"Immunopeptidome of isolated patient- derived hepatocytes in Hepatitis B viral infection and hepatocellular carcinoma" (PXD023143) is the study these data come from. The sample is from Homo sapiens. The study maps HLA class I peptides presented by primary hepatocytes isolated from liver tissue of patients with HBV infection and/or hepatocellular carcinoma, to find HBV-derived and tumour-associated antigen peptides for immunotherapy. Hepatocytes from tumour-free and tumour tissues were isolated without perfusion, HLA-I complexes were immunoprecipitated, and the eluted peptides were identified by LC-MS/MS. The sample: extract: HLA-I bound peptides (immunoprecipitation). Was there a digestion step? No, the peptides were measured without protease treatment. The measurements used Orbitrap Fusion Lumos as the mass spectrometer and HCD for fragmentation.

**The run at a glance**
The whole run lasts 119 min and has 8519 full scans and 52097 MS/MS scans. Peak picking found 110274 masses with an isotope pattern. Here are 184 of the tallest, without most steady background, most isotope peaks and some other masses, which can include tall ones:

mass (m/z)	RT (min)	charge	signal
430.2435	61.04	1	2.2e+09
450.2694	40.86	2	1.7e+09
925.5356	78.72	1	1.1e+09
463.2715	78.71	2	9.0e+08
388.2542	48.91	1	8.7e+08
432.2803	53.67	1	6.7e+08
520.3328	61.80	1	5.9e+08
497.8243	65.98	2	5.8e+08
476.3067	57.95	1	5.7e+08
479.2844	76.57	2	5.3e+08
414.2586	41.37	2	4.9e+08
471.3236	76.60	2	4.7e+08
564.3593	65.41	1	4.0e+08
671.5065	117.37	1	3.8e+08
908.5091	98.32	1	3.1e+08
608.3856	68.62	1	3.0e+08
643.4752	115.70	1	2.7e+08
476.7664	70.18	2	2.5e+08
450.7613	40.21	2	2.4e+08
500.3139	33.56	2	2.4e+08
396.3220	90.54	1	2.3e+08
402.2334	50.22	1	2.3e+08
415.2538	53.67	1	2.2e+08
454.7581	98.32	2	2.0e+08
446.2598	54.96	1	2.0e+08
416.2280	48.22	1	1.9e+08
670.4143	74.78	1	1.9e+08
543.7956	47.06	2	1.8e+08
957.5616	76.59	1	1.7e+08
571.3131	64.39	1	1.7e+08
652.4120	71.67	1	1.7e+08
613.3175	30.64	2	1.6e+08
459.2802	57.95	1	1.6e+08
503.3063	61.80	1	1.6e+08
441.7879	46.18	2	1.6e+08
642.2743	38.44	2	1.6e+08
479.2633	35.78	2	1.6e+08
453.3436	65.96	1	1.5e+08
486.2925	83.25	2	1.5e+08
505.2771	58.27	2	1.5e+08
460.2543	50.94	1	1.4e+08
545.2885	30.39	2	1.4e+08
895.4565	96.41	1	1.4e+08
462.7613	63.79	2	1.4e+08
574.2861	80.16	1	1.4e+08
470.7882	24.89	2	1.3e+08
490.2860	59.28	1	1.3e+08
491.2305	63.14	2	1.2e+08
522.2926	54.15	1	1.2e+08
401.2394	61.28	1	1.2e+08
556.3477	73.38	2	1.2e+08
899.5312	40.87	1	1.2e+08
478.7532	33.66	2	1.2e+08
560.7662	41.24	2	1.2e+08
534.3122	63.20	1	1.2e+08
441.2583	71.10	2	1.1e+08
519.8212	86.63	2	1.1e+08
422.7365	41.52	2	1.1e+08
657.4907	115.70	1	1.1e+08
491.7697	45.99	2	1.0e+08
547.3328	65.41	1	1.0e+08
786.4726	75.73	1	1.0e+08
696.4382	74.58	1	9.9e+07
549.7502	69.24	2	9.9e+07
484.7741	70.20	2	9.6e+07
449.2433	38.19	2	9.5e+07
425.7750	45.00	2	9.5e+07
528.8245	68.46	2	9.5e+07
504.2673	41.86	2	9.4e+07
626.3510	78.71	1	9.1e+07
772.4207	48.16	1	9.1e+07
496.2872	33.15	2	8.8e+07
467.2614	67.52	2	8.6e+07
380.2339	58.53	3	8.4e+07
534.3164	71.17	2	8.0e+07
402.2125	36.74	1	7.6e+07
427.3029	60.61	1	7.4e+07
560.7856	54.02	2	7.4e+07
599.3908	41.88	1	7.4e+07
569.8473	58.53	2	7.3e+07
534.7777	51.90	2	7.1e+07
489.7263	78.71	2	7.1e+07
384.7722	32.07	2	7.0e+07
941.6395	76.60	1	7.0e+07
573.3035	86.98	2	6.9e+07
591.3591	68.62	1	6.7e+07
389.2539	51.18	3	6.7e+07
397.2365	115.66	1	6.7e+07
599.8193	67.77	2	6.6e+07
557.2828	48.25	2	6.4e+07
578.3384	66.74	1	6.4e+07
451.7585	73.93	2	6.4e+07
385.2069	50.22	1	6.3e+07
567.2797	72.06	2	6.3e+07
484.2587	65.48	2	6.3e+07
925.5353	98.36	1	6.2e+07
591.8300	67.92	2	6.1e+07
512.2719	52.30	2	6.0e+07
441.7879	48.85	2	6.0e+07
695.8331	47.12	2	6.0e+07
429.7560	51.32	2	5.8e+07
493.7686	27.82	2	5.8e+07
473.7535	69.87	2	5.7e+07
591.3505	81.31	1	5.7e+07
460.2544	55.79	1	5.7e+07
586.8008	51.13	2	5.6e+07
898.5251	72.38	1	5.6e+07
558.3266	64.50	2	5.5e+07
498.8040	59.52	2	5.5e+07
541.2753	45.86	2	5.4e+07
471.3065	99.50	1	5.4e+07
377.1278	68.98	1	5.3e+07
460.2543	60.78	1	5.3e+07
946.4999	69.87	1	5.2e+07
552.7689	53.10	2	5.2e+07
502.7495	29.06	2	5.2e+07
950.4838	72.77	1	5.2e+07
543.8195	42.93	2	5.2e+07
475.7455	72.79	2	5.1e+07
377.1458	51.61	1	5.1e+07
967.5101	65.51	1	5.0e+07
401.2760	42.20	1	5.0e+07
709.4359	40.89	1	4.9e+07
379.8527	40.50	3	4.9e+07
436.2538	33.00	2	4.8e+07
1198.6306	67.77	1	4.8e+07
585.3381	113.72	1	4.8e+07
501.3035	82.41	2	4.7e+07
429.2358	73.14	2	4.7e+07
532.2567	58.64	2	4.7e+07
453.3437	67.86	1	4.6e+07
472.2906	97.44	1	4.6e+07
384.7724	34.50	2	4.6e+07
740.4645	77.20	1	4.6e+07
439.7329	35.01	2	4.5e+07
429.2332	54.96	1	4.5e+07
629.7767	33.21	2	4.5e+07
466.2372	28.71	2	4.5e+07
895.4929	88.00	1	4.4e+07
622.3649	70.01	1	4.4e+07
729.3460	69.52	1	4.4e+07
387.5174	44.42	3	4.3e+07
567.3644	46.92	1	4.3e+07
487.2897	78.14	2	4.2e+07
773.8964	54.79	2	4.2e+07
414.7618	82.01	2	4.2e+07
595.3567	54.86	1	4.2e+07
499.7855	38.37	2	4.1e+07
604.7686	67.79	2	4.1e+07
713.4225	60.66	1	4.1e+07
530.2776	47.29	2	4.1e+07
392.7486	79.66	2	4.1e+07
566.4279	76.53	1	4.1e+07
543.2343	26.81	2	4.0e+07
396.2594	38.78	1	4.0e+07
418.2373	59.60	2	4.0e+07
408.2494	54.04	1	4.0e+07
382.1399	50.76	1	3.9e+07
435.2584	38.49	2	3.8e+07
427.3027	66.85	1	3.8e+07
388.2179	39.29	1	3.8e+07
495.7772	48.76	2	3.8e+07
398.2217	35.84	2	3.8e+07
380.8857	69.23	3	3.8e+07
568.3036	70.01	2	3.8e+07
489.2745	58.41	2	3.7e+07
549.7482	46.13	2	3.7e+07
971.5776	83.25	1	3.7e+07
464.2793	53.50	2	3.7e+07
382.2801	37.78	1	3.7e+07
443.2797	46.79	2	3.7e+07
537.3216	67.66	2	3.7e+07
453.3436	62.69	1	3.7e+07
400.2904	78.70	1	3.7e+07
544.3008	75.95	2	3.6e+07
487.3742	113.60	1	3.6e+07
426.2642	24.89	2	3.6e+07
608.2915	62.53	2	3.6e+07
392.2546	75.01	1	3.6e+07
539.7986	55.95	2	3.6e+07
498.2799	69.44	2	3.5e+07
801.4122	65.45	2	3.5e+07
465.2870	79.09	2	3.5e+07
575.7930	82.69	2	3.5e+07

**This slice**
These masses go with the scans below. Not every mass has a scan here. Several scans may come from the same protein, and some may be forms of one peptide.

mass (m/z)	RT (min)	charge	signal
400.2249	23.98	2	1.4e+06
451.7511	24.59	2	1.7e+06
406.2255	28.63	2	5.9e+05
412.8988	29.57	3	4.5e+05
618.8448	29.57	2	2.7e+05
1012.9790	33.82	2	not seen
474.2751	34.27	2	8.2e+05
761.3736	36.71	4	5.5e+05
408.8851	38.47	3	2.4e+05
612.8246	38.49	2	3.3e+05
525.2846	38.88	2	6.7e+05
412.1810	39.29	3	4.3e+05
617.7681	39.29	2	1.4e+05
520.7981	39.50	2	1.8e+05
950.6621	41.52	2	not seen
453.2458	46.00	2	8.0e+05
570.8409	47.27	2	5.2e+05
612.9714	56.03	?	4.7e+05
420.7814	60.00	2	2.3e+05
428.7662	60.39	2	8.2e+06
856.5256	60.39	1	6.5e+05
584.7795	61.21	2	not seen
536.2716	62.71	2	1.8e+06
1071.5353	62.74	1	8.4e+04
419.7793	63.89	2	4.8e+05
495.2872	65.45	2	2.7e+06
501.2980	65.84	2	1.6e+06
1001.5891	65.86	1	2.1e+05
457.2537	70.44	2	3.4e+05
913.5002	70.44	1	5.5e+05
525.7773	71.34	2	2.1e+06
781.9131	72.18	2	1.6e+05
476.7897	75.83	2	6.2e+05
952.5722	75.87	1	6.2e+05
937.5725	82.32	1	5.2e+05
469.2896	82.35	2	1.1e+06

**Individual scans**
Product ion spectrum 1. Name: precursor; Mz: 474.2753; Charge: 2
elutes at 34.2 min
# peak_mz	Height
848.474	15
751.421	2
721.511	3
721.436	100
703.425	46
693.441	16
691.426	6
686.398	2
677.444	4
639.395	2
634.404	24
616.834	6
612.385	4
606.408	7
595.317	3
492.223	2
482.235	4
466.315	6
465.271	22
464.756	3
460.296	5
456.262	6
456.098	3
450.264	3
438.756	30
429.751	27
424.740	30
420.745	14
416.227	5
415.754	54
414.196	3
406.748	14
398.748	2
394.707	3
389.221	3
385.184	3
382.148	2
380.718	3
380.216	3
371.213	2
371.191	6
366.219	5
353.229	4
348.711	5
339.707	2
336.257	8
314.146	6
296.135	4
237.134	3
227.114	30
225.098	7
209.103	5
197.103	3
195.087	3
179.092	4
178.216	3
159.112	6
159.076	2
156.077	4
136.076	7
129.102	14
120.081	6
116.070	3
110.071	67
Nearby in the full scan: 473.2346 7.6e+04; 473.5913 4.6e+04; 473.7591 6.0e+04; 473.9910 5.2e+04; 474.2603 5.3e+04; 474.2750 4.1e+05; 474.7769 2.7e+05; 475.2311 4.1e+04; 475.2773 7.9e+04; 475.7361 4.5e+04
Fragment assignments: y2 +HA = 227.114; y3 +S = 314.146; y4 +A = 385.184; y5 +P = 482.235; y6 +L = 595.317; y7 +R = 751.421; y8 +P = 848.474; y8²⁺ = 424.740; b3 +VPR = 353.229; b4 +L = 466.315; b6 +PA = 634.404; b7 +S = 721.436; b8²⁺ +H = 429.751; y2-H2O = 209.103; y3-H2O = 296.135; y8-NH3²⁺ = 416.227; b7-H2O = 703.425; b8-H2O²⁺ = 420.745; a6 = 606.408; a7 = 693.441; parent-H2O²⁺ = 465.271; int(AS) = 159.076; int(SH-CO) = 197.103; int(SH) = 225.098; imm. H = 110.071
Suggested sequence: VPRLPASHA
Confidence: 0.99

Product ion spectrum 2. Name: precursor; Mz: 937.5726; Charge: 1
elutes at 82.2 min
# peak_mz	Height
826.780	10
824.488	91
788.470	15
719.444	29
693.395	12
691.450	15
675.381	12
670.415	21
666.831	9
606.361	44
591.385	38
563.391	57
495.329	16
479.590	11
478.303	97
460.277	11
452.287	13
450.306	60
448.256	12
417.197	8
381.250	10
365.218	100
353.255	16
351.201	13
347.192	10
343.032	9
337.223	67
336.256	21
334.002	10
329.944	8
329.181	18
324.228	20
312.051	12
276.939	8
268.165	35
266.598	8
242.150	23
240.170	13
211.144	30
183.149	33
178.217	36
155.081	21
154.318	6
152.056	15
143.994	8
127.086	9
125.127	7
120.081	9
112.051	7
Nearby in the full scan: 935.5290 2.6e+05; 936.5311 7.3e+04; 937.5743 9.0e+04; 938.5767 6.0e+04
Fragment assignments: y3 +QSI = 347.192; y4 +L = 460.277; y6 +PI = 670.415; y8 +PG = 824.488; b2 +LP = 211.144; b3 +G = 268.165; b4 +P = 365.218; b5 +I = 478.303; b6 +L = 591.385; b7 +Q = 719.444; y3-H2O = 329.181; b8-H2O = 788.470; a2 = 183.149; a3 = 240.170; a4 = 337.223; a5 = 450.306; a6 = 563.391; a7 = 691.450; int(PG-CO) = 127.086; int(PG) = 155.081; int(LQ) = 242.150; int(PIL) = 324.228; int(GPIL) = 381.250; int(PILQ) = 452.287; int(PGPILQ) = 606.361
Suggested sequence: LPGPILQSI
Confidence: 0.99

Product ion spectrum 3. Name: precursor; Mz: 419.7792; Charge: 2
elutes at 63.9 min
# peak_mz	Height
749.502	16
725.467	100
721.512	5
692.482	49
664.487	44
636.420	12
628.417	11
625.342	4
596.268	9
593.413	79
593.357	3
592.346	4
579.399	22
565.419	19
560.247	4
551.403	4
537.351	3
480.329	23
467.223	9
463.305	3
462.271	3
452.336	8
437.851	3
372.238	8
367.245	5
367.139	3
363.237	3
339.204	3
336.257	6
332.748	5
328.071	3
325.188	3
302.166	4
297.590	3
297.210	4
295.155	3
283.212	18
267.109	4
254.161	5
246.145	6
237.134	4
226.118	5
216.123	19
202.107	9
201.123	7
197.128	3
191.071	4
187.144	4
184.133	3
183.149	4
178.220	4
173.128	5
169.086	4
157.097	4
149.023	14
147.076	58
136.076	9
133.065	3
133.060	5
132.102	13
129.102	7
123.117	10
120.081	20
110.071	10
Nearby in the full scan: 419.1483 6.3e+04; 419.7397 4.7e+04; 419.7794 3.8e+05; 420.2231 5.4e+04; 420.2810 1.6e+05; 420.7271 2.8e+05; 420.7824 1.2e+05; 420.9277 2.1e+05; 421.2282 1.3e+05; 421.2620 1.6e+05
Fragment assignments: y2 +GA = 147.076; y3 +V = 246.145; y6 +RLL = 628.417; y7 +P = 725.467; y7²⁺ = 363.237; b3 +IPR = 367.245; b4 +L = 480.329; b5 +L = 593.413; b5²⁺ = 297.210; b6 +V = 692.482; b7 +G = 749.502; b4-NH3 = 463.305; a2 = 183.149; a4 = 452.336; a5 = 565.419; a6 = 664.487; a7 = 721.512; int(VG-CO) = 129.102; int(VG) = 157.097; int(PR) = 254.161; int(PRLLV) = 579.399; int(PRLLVG) = 636.420
Suggested sequence: IPRLLVGA
Confidence: 0.75
Other contenders: IPRILVAG [0.20]

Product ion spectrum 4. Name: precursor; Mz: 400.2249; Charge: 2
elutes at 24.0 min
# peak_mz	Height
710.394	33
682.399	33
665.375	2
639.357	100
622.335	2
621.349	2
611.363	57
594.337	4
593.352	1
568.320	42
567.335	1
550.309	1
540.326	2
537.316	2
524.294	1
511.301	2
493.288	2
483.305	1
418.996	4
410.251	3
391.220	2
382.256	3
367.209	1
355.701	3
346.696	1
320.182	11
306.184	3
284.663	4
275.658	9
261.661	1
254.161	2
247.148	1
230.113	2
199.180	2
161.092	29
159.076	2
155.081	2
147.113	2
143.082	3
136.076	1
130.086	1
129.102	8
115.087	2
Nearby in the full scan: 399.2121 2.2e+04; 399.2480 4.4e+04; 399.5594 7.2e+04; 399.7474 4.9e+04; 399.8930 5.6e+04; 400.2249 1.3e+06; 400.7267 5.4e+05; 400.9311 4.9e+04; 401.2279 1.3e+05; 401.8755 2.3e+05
Fragment assignments: y2 +AA = 161.092; b2 +RP = 254.161; b4 +GV = 410.251; b5 +T = 511.301; b6 +G = 568.320; b6²⁺ = 284.663; b7 +A = 639.357; b7²⁺ = 320.182; b8 +A = 710.394; b8²⁺ = 355.701; y2-H2O = 143.082; b5-H2O = 493.288; b5-H2O²⁺ = 247.148; b6-H2O = 550.309; b6-H2O²⁺ = 275.658; b7-H2O = 621.349; b7-NH3 = 622.335; b8-H2O²⁺ = 346.696; a4 = 382.256; a5 = 483.305; a6 = 540.326; a7 = 611.363; a8 = 682.399; parent-H2O²⁺ = 391.220; int(PG) = 155.081; int(TG) = 159.076; int(TGA) = 230.113
Suggested sequence: RPGVTGAAA
Confidence: 0.95

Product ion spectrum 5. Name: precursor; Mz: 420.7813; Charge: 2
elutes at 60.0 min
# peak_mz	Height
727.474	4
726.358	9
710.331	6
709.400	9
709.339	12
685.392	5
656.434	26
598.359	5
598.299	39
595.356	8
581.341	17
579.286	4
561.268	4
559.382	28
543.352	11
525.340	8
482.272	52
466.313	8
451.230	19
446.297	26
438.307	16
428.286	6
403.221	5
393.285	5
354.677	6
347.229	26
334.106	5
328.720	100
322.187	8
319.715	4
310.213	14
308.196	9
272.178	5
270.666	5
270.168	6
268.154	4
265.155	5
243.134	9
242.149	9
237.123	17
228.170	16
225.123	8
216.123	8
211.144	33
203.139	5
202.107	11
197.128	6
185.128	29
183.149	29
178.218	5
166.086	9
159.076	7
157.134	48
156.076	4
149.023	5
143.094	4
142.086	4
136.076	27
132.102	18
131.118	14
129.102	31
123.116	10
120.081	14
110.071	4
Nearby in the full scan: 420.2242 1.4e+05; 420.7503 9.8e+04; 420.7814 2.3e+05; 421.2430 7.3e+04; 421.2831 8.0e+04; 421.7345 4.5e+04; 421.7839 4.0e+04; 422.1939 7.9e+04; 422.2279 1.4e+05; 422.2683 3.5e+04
Fragment assignments: y1 +L = 132.102; y3 +KS = 347.229; y4 +V = 446.297; y5 +L = 559.382; y6 +P = 656.434; y6²⁺ = 328.720; y7 +A = 727.474; b2 +IA = 185.128; y4-H2O = 428.286; y6-H2O²⁺ = 319.715; a2 = 157.134; int(PLV) = 310.213; int(PLVK) = 438.307; int(PLVKS) = 525.340
Suggested sequence: IAPLVKSL
Confidence: 0.98

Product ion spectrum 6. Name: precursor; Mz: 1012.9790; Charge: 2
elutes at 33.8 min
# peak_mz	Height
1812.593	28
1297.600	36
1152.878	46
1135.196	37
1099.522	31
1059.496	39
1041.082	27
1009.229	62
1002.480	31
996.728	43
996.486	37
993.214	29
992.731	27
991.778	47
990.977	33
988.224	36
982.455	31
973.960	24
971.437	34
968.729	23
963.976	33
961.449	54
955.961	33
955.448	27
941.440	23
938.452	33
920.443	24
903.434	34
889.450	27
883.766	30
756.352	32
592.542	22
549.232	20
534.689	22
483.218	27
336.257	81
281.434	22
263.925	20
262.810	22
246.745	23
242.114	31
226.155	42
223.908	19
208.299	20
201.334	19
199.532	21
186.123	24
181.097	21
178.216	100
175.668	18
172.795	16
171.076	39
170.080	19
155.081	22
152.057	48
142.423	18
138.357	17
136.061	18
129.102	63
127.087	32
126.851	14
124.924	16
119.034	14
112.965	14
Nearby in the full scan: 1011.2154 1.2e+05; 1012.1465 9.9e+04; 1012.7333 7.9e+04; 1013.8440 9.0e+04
Fragment assignments: none made
Suggested sequence: unassigned

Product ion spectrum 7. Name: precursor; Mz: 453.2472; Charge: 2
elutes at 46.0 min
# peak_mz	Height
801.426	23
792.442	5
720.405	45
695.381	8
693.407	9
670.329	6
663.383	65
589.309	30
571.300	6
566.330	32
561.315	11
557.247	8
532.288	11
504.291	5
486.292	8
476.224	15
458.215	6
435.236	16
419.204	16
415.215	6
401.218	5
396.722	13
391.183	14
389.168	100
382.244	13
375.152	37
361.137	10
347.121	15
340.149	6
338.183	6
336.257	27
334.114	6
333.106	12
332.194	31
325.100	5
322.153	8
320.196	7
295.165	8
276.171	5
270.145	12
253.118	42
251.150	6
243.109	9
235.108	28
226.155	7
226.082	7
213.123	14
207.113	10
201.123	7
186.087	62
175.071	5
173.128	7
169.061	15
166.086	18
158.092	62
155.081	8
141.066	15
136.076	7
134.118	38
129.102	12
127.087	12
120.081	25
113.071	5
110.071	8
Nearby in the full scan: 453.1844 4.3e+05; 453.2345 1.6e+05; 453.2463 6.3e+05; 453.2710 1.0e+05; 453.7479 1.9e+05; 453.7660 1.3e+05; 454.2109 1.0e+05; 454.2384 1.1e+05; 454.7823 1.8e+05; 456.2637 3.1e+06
Fragment assignments: y3 +HII = 382.244; y5 +PS = 566.330; y6 +P = 663.383; y6²⁺ = 332.194; y7 +G = 720.405; b2 +NA = 186.087; b3 +G = 243.109; b2-NH3 = 169.061; b3-NH3 = 226.082; b4-H2O = 322.153; b5-H2O = 419.204; a2 = 158.092; int(SHI) = 338.183; int(PSHI) = 435.236; int(PPSHI) = 532.288; imm. H = 110.071
Suggested sequence: NAGPPSHII
Confidence: 0.99

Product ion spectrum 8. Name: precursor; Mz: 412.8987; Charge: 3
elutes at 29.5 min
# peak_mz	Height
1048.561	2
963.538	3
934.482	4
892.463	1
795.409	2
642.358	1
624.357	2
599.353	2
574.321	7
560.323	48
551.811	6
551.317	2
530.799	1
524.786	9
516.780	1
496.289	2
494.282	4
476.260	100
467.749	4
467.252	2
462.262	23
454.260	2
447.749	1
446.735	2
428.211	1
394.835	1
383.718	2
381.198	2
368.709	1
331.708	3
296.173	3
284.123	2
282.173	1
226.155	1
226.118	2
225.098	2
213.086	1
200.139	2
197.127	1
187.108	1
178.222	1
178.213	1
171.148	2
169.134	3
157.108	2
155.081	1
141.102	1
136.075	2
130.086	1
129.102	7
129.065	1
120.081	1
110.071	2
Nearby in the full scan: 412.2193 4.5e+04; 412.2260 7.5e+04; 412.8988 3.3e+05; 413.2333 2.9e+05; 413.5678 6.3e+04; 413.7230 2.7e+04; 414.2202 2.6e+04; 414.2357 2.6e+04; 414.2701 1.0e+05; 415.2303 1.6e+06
Fragment assignments: b4 = 496.289; b6²⁺ +NR = 383.718; b8²⁺ +AG = 447.749; b9²⁺ +G = 476.260; b10 +P = 1048.561; b10²⁺ = 524.786; b11²⁺ +V = 574.321; b9-NH3 = 934.482; b9-H2O²⁺ = 467.252; b9-NH3²⁺ = 467.749; int(AG) = 129.065; int(GP) = 155.081; int(PV-CO) = 169.134; int(PV) = 197.127
Suggested sequence: RPLENRAGGPVA
Confidence: 0.99

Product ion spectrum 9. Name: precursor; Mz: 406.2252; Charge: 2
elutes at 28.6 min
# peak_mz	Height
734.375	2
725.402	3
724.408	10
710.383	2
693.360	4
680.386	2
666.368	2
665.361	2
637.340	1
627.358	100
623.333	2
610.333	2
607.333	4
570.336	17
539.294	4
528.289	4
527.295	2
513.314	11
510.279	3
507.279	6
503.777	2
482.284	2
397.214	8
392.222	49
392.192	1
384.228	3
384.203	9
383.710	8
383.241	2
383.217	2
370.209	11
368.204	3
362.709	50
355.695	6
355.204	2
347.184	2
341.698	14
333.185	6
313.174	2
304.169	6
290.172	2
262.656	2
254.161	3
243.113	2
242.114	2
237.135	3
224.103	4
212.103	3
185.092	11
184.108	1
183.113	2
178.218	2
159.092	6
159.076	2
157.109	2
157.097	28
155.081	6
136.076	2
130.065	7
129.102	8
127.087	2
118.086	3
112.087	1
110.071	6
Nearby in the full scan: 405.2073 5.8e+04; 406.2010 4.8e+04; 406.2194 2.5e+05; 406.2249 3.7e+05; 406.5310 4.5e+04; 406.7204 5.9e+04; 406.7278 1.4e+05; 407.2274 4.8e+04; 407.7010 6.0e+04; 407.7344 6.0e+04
Fragment assignments: y1 +V = 118.086; y5 = 513.314; y6 +G = 570.336; y7 +G = 627.358; y8 +P = 724.408; y8²⁺ = 362.709; b2 +SP = 185.092; b3 +G = 242.114; y7-NH3 = 610.333; b3-H2O = 224.103; a2 = 157.097; int(PG-CO) = 127.087; int(PG) = 155.081; int(PGG) = 212.103; int(PR) = 254.161; int(GGPR) = 368.204; imm. R-NH3 = 112.087
Suggested sequence: SPGGPRAAV
Confidence: 0.99

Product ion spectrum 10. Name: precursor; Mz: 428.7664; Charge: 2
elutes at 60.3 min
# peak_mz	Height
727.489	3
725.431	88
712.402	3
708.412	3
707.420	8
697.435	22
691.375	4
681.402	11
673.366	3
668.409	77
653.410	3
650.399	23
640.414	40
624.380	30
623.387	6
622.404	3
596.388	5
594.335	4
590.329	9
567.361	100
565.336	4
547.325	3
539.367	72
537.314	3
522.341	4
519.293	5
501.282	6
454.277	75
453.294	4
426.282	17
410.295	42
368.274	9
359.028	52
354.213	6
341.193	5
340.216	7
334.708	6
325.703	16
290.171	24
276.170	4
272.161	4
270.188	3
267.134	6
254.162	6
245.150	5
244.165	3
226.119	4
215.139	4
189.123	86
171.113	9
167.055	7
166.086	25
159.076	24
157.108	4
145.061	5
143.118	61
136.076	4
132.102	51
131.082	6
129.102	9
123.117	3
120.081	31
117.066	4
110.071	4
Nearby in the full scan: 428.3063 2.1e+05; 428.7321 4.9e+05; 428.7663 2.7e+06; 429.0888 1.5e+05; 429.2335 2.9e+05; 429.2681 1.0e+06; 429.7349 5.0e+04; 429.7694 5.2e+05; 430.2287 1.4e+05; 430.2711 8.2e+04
Fragment assignments: y1 +I = 132.102; y2 +G = 189.123; y3 +T = 290.171; b2 +RP = 254.162; b3 +S = 341.193; b4 +L = 454.277; b5 +I = 567.361; b6 +T = 668.409; b6²⁺ = 334.708; b7 +G = 725.431; y2-H2O = 171.113; y3-H2O = 272.161; b6-H2O = 650.399; b6-H2O²⁺ = 325.703; b7-H2O = 707.420; b7-H2O²⁺ = 354.213; a4 = 426.282; a5 = 539.367; a6 = 640.414; a7 = 697.435; int(TG-CO) = 131.082; int(TG) = 159.076; int(IT) = 215.139
Suggested sequence: RPSLITGI
Confidence: 0.99

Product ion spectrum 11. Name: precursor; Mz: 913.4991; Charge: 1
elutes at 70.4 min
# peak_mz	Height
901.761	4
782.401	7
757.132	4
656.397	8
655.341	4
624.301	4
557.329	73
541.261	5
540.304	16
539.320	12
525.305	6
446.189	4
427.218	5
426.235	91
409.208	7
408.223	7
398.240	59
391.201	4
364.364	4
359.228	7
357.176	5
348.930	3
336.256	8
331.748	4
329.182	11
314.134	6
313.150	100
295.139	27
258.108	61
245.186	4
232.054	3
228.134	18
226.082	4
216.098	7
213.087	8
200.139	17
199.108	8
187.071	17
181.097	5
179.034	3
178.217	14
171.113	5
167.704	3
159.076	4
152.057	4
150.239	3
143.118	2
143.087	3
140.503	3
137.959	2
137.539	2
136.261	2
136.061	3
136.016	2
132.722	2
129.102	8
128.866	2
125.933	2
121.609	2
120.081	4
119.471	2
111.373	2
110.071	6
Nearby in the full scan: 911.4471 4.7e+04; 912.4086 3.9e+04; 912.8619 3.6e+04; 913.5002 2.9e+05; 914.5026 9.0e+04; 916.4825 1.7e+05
Fragment assignments: y2 +II = 245.186; y3 +N = 359.228; y5 +PT = 557.329; y6 +V = 656.397; b2 +DA = 187.071; b3 +A = 258.108; b4 +V = 357.176; b8 = 782.401; y5-H2O = 539.320; y5-NH3 = 540.304; a2 = 159.076; a4 = 329.182; int(PTN-H2O) = 295.139; int(PTN) = 313.150; int(PTNI) = 426.235
Suggested sequence: DAAVPTNII
Confidence: 0.99

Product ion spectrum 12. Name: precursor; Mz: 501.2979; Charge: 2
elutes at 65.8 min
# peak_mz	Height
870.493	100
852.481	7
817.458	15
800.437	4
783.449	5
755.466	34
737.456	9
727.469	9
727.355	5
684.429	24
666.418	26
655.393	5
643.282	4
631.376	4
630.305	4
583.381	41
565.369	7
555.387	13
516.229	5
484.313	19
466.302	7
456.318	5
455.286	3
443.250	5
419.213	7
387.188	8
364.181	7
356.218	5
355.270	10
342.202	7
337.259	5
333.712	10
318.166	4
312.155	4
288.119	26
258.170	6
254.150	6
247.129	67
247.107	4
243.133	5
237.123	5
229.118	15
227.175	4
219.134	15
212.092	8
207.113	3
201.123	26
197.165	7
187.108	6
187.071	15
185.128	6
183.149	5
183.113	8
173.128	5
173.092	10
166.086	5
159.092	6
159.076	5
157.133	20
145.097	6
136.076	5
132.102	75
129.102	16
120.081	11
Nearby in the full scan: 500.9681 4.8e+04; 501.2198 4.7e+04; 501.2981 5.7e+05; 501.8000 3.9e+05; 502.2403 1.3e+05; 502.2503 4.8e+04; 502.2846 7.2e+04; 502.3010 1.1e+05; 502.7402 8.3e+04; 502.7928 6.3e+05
Fragment assignments: y1 +L = 132.102; y2 +D = 247.129; y3 +A = 318.166; y4 +T = 419.213; b3 +KLL = 355.270; b4 +E = 484.313; b5 +V = 583.381; b6 +T = 684.429; b7 +A = 755.466; b8 +D = 870.493; y2-H2O = 229.118; b3-H2O = 337.259; b4-H2O = 466.302; b5-H2O = 565.369; b6-H2O = 666.418; b6-H2O²⁺ = 333.712; b7-H2O = 737.456; b8-H2O = 852.481; a4 = 456.318; a5 = 555.387; a7 = 727.469; int(TA-CO) = 145.097; int(AD-CO) = 159.076; int(TA) = 173.092; int(VT-CO) = 173.128; int(VT-H2O) = 183.113; int(AD) = 187.071; int(VT) = 201.123; int(LL) = 227.175; int(LE) = 243.133; int(TAD) = 288.119; int(LEV) = 342.202; int(LLE) = 356.218; int(VTAD) = 387.188; int(LEVT) = 443.250; int(LLEV) = 455.286
Suggested sequence: KLLEVTADL
Confidence: 0.99

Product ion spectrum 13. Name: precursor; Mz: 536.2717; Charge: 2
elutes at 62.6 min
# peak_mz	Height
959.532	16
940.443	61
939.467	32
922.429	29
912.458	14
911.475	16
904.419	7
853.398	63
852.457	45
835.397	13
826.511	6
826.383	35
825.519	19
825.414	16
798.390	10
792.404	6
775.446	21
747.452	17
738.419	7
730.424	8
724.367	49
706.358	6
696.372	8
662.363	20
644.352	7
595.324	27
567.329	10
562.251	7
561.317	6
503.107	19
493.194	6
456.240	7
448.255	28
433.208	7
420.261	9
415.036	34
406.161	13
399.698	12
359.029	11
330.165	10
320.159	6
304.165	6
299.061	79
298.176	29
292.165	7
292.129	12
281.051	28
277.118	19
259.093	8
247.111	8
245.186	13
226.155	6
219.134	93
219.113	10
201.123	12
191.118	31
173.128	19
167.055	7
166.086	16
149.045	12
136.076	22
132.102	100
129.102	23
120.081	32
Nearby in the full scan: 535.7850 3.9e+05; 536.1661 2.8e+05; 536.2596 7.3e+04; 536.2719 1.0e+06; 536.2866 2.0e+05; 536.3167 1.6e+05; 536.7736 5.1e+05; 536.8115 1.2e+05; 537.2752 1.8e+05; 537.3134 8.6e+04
Fragment assignments: y1 +L = 132.102; y2 +S = 219.134; b2 +KY = 292.165; b4 +GV = 448.255; b5 +F = 595.324; b6 +E = 724.367; b8 +ES = 940.443; y2-H2O = 201.123; y3-H2O = 330.165; b6-H2O = 706.358; b7-H2O = 835.397; b8-H2O = 922.429; a4 = 420.261; a5 = 567.329; a6 = 696.372; int(EE) = 259.093; int(FE) = 277.118; int(GVF) = 304.165; int(YGV) = 320.159; int(FEE) = 406.161; int(GVFE) = 433.208; int(FEES) = 493.194; imm. F = 120.081; imm. Y = 136.076
Suggested sequence: KYGVFEESL
Confidence: 0.99

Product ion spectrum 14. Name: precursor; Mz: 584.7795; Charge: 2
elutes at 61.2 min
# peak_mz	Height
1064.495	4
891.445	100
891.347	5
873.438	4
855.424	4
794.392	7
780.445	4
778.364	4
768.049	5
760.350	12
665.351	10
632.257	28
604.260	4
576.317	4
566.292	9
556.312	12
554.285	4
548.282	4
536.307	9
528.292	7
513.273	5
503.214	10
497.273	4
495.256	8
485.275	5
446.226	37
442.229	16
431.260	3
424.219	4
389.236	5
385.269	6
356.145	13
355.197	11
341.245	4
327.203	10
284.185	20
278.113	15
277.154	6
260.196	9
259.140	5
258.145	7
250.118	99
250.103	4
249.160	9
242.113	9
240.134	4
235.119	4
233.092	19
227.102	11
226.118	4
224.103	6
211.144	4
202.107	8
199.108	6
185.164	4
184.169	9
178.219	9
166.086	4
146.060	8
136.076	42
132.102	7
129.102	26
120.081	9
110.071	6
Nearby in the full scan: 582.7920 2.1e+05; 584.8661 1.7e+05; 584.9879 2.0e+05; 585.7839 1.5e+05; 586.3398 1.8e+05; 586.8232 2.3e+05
Fragment assignments: y1 +L = 132.102; y2 +K = 260.196; y3 +E = 389.236; y4 +F = 536.307; y5 +E = 665.351; y6 +E = 794.392; y7 +P = 891.445; y7²⁺ = 446.226; b2 +NY = 278.113; y7-H2O = 873.438; b7-H2O = 891.347; a2 = 250.118; int(PE-CO) = 199.108; int(PE) = 227.102; int(EK-H2O) = 240.134; int(EK) = 258.145; int(PEE) = 356.145; int(PEEF) = 503.214; int(PEEFE) = 632.257; int(PEEFEK) = 760.350; imm. F = 120.081; imm. Y = 136.076
Suggested sequence: NYPEEFEKL
Confidence: 0.99

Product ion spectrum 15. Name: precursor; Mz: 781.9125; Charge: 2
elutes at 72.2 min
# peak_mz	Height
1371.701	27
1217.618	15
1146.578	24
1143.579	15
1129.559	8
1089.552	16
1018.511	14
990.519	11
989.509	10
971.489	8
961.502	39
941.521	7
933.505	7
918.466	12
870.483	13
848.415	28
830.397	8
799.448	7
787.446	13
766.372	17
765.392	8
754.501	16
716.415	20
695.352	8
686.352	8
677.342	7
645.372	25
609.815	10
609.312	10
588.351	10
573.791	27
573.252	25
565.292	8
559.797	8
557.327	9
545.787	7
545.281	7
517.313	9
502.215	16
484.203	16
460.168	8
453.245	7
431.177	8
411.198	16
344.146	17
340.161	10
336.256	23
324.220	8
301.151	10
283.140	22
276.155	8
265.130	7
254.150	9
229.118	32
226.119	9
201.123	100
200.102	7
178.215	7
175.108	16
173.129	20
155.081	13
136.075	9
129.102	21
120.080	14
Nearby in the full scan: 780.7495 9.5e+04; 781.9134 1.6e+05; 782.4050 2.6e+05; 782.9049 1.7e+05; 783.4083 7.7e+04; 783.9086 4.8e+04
Fragment assignments: none made
Suggested sequence: none found

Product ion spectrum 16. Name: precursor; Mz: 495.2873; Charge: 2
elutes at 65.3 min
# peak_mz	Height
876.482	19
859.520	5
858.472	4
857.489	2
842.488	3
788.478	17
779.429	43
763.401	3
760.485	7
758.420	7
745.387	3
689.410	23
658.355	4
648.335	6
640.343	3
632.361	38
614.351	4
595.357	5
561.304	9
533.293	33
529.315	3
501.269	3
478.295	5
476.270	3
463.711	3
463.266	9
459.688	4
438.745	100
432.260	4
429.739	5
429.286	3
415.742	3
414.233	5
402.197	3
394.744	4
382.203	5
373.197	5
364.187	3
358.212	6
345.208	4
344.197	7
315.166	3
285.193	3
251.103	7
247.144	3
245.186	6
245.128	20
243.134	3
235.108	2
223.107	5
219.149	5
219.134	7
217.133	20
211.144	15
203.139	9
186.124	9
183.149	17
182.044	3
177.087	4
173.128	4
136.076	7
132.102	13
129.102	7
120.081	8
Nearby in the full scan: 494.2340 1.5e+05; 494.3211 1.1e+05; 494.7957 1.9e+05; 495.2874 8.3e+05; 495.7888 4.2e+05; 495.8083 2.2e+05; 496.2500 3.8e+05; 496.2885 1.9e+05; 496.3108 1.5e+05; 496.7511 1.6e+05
Fragment assignments: y1 +I = 132.102; y2 +S = 219.134; y4 +KE = 476.270; y5 +G = 533.293; y6 +V = 632.361; y7 +F = 779.429; y8 +P = 876.482; y8²⁺ = 438.745; b2 +LP = 211.144; b3 +F = 358.212; b8 = 858.472; b8²⁺ = 429.739; y6-H2O = 614.351; a2 = 183.149; int(GK) = 186.124; int(PF-CO) = 217.133; int(FV-CO) = 219.149; int(PF) = 245.128; int(FV) = 247.144; int(VGK) = 285.193; int(GKE) = 315.166; int(PFV) = 344.197; int(GKES) = 402.197; int(VGKE) = 414.233; int(FVGK) = 432.260; int(PFVGK) = 529.315; int(PFVGKE) = 658.355; imm. F = 120.081
Suggested sequence: LPFVGKESI
Confidence: 0.95

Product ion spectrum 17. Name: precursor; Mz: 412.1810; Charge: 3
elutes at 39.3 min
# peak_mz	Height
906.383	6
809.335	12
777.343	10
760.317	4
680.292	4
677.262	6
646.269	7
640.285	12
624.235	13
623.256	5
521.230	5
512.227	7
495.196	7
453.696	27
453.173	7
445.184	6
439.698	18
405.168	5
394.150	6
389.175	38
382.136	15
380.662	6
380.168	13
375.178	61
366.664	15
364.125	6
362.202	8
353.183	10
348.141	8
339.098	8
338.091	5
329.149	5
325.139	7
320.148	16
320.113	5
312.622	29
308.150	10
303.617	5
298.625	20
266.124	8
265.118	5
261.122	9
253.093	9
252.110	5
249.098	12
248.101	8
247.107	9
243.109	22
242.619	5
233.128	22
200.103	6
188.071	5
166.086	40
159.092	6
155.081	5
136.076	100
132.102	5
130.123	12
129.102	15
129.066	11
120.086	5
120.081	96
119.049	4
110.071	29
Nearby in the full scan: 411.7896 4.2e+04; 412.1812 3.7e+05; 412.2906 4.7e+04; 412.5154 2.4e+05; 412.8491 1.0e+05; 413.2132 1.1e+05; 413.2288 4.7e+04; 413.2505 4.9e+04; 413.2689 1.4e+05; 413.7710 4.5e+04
Fragment assignments: y1 +F = 166.086; y2 +Y = 329.149; b2 +PY = 261.122; b4 +NH = 512.227; b5 +Q = 640.285; b6 +H = 777.343; b6²⁺ = 389.175; b7 +E = 906.383; b7²⁺ = 453.696; b4-NH3 = 495.196; b4-NH3²⁺ = 248.101; b5-NH3 = 623.256; b6-NH3 = 760.317; b6-H2O²⁺ = 380.168; b6-NH3²⁺ = 380.662; b7-NH3²⁺ = 445.184; a2 = 233.128; int(NH) = 252.110; int(HQ) = 266.124; imm. H = 110.071; imm. F = 120.081; imm. Y = 136.076
Suggested sequence: PYNHQHEYF
Confidence: 0.99

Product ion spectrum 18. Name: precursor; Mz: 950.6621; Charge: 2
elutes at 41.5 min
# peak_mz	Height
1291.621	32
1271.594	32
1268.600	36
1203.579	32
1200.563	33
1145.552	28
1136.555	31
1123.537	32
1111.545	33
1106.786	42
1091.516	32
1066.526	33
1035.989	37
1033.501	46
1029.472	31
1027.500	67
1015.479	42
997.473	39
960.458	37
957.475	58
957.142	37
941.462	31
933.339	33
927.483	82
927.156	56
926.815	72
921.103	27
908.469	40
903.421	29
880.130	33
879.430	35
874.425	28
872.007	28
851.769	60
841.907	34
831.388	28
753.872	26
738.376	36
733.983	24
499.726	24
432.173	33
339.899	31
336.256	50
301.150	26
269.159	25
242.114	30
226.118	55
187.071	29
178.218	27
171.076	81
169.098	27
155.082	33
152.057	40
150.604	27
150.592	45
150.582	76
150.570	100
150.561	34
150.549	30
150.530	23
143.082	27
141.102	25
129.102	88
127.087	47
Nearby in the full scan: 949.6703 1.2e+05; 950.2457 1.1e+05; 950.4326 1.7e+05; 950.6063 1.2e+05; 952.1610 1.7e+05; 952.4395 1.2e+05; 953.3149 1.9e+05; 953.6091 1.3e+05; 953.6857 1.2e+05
Fragment assignments: none made
Suggested sequence: no confident match

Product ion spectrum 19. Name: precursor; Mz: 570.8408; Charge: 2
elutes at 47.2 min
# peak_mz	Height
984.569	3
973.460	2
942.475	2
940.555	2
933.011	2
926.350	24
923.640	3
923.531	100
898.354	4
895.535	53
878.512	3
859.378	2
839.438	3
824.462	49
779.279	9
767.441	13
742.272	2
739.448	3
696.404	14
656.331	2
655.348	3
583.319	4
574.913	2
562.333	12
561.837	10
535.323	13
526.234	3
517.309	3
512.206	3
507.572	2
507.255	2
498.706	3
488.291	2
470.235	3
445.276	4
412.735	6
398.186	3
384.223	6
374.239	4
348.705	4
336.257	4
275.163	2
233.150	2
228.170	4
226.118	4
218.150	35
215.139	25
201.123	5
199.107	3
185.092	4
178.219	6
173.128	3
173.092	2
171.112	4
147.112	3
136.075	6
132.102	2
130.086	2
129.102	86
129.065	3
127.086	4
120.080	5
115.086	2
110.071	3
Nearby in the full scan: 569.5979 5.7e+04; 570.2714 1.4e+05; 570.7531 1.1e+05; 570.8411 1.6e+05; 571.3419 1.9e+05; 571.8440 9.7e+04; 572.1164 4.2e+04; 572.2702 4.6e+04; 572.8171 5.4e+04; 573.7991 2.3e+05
Fragment assignments: y2 +KA = 218.150; y4 +GV = 374.239; y5 +A = 445.276; y10 = 984.569; b4 = 470.235; b5 +L = 583.319; b6 +L = 696.404; b6²⁺ = 348.705; b7 +A = 767.441; b7²⁺ = 384.223; b8 +G = 824.462; b8²⁺ = 412.735; b9 +V = 923.531; y2-NH3 = 201.123; b10-H2O²⁺ = 517.309; a7 = 739.448; a9 = 895.535; parent-H2O²⁺ = 561.837; int(AG) = 129.065; int(PS) = 185.092; int(VK) = 228.170; parent-H2O²⁺+i = 562.333
Suggested sequence: RPSELLAGVKA
Confidence: 0.99

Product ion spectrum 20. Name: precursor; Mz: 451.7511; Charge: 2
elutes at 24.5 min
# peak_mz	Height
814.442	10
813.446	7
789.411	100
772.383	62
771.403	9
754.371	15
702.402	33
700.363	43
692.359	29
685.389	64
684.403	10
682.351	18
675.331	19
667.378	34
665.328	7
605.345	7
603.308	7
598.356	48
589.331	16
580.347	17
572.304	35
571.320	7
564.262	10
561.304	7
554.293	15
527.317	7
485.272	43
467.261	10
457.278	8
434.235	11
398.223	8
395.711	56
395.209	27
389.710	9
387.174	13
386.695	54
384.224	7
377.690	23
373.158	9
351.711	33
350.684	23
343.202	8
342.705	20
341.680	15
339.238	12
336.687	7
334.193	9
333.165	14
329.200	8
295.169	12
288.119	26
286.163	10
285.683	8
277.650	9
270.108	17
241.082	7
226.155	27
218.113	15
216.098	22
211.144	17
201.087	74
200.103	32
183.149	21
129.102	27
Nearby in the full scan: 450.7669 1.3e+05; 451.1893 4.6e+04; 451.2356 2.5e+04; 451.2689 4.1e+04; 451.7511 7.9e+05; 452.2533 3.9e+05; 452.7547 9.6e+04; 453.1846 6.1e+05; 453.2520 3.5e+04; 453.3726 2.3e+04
Fragment assignments: y2 +QA = 218.113; y6 = 564.262; y7 +K = 692.359; y8 +P = 789.411; y8²⁺ = 395.209; b2 +LP = 211.144; b3 +K = 339.238; b5 +TS = 527.317; b6 +A = 598.356; b7 +S = 685.389; b8 +Q = 813.446; y2-H2O = 200.103; y2-NH3 = 201.087; y3-NH3 = 288.119; y7-NH3 = 675.331; y8-H2O = 771.403; y8-NH3 = 772.383; y8-NH3²⁺ = 386.695; b6-H2O = 580.347; b7-H2O = 667.378; b7-H2O²⁺ = 334.193; b8-H2O²⁺ = 398.223; a2 = 183.149; int(SQ) = 216.098; int(PK) = 226.155; int(PKTSA) = 485.272; int(PKTSAS) = 572.304
Suggested sequence: LPKTSASQA
Confidence: 0.99

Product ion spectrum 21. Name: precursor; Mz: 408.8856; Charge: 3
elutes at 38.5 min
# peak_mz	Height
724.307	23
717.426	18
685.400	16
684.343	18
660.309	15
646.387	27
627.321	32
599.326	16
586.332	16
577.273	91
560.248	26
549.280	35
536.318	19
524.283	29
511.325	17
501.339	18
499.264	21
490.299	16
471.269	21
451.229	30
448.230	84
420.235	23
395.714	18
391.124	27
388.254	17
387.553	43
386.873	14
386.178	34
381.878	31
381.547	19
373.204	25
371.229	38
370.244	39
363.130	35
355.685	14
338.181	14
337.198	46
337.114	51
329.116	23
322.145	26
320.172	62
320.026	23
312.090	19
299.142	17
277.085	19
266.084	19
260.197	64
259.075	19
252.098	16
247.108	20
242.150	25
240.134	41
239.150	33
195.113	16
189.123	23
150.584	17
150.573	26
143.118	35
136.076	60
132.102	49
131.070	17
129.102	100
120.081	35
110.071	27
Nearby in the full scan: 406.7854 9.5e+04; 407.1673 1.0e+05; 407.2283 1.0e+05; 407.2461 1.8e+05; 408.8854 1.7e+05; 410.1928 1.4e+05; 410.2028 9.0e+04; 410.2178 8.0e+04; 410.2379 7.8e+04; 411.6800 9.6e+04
Fragment assignments: y1 +L = 132.102; y2 +K = 260.197; y3 +Q = 388.254; y4 +I = 501.339; b2 +RY = 320.172; b3 +Q = 448.230; b4 +E = 577.273; b5 +M[Oxidation] = 724.307; y3-H2O = 370.244; y3-NH3 = 371.229; b4-NH3 = 560.248; b5-CH4SO = 660.309; a3 = 420.235; a4 = 549.280; parent-CH4SO³⁺ = 387.553; imm. Y = 136.076
Suggested sequence: RYQEM[Oxidation]IQKL
Confidence: 0.99

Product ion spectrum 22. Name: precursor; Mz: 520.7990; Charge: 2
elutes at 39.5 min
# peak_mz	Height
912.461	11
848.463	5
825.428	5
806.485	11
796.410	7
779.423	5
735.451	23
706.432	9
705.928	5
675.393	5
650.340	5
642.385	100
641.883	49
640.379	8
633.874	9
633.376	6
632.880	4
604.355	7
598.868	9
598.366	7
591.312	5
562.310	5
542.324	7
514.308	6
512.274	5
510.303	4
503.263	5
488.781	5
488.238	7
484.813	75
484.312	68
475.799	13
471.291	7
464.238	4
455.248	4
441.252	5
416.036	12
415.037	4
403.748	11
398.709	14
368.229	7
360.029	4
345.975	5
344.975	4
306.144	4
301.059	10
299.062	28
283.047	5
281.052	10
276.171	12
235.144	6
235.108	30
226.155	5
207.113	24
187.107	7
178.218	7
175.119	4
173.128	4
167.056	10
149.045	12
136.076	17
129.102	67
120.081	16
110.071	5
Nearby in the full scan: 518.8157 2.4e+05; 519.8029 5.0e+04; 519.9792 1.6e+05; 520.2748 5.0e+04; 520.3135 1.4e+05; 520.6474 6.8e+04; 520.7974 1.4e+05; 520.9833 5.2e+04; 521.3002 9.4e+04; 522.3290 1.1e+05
Fragment assignments: y4 = 510.303; y6 +PK = 735.451; y6²⁺ = 368.229; y7 +A = 806.485; y7²⁺ = 403.748; b2 +AY = 235.108; b3 +A = 306.144; b7 = 796.410; b7²⁺ = 398.709; b8²⁺ +L = 455.248; b6-H2O = 650.340; a2 = 207.113; imm. H = 110.071; imm. Y = 136.076
Suggested sequence: AYAPKHQLL
Confidence: 0.99

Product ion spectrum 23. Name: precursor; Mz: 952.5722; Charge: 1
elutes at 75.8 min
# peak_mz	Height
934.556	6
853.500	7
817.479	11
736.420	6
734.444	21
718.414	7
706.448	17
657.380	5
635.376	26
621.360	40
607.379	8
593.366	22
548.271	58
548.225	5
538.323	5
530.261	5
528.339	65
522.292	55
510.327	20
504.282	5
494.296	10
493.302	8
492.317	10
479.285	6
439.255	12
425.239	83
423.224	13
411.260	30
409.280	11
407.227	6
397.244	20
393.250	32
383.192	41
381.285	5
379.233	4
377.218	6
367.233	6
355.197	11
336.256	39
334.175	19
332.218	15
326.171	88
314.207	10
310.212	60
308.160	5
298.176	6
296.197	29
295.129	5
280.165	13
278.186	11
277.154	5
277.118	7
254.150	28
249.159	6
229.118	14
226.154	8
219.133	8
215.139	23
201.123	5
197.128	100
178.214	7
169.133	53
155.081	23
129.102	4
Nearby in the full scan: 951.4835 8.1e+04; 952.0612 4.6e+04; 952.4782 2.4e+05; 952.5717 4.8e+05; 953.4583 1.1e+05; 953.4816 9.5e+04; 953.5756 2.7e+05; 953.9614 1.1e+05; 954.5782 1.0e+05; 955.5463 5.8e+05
Fragment assignments: y2 +TV = 219.133; y3 +L = 332.218; y5 +PV = 528.339; y6 +E = 657.380; y8 +PV = 853.500; b2 +VP = 197.128; b3 +V = 296.197; b4 +E = 425.239; b5 +P = 522.292; b6 +V = 621.360; b7 +L = 734.444; y2-H2O = 201.123; y3-H2O = 314.207; y5-H2O = 510.327; b4-H2O = 407.227; b5-H2O = 504.282; b8-H2O = 817.479; a2 = 169.133; a4 = 397.244; a5 = 494.296; a6 = 593.366; a7 = 706.448; parent-H2O = 934.556; int(LT) = 215.139; int(VE) = 229.118; int(PVE-H2O) = 308.160; int(PVL) = 310.212; int(PVE) = 326.171; int(PVLT) = 411.260; int(PVEP) = 423.224; int(EPVL) = 439.255; int(PVEPVL) = 635.376
Suggested sequence: VPVEPVLTV
Confidence: 0.99

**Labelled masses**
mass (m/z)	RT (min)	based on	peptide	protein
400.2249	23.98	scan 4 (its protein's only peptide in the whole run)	RPGVTGAAA	LIX1L (rests on one peptide)
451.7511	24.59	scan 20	LPKTSASQA	SMTN
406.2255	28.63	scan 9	SPGGPRAAV	SMTN
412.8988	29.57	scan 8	RPLENRAGGPVA	SMTN
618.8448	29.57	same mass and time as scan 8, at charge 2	RPLENRAGGPVA	SMTN
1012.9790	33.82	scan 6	no label	-
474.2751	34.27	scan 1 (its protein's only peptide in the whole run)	VPRLPASHA	PEPD (rests on one peptide)
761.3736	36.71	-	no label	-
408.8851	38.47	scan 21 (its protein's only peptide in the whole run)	RYQEM[Oxidation]IQKL	SCLT1 (rests on one peptide)
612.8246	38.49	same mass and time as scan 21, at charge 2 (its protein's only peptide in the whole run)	RYQEM[Oxidation]IQKL	SCLT1 (rests on one peptide)
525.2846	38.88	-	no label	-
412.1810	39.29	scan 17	PYNHQHEYF	FADS2
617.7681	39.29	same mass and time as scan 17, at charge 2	PYNHQHEYF	FADS2
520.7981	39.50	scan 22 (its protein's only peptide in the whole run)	AYAPKHQLL	DMXL1 (rests on one peptide)
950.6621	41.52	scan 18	no label	-
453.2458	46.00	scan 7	NAGPPSHII	LRRC41
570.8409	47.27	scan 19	RPSELLAGVKA	NCKAP1L
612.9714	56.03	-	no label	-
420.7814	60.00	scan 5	IAPLVKSL	FADS2
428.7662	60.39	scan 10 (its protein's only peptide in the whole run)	RPSLITGI	GSTK1 (rests on one peptide)
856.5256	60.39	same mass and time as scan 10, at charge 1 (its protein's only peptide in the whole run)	RPSLITGI	GSTK1 (rests on one peptide)
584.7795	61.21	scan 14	NYPEEFEKL	TRANK1
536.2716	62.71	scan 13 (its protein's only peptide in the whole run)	KYGVFEESL	TRIM34 (rests on one peptide)
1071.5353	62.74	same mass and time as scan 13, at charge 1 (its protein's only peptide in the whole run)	KYGVFEESL	TRIM34 (rests on one peptide)
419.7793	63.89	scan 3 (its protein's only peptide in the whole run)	IPRLLVGA (uncertain)	WIPI2, if the peptide is right (rests on one peptide)
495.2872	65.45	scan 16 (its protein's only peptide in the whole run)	LPFVGKESI	GTF3C4 (rests on one peptide)
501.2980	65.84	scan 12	KLLEVTADL	SMTN
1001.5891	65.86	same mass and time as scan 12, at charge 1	KLLEVTADL	SMTN
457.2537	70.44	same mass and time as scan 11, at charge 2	DAAVPTNII	ATP6V1H
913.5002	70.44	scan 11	DAAVPTNII	ATP6V1H
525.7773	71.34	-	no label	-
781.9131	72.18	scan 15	no label	-
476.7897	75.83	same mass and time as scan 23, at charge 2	VPVEPVLTV	PNN
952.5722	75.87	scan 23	VPVEPVLTV	PNN
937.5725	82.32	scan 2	LPGPILQSI	LRRC41
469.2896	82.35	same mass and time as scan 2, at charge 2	LPGPILQSI	LRRC41

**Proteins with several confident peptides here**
- Scans 2 and 7: 2 peptides of Leucine-rich repeat-containing protein 41 (LRRC41, Q15345). These scans cover residues 68-76 and 571-579 of its 812 residues.
- Scans 5 and 17: 2 peptides of Acyl-CoA 6-desaturase (FADS2, O95864). These scans cover residues 258-266 and 399-406 of its 444 residues.
- Scans 8, 9, 12 and 20: 4 peptides of Smoothelin (SMTN, P53814). These scans cover residues 16-24, 424-435, 755-763 and 779-787 of its 917 residues.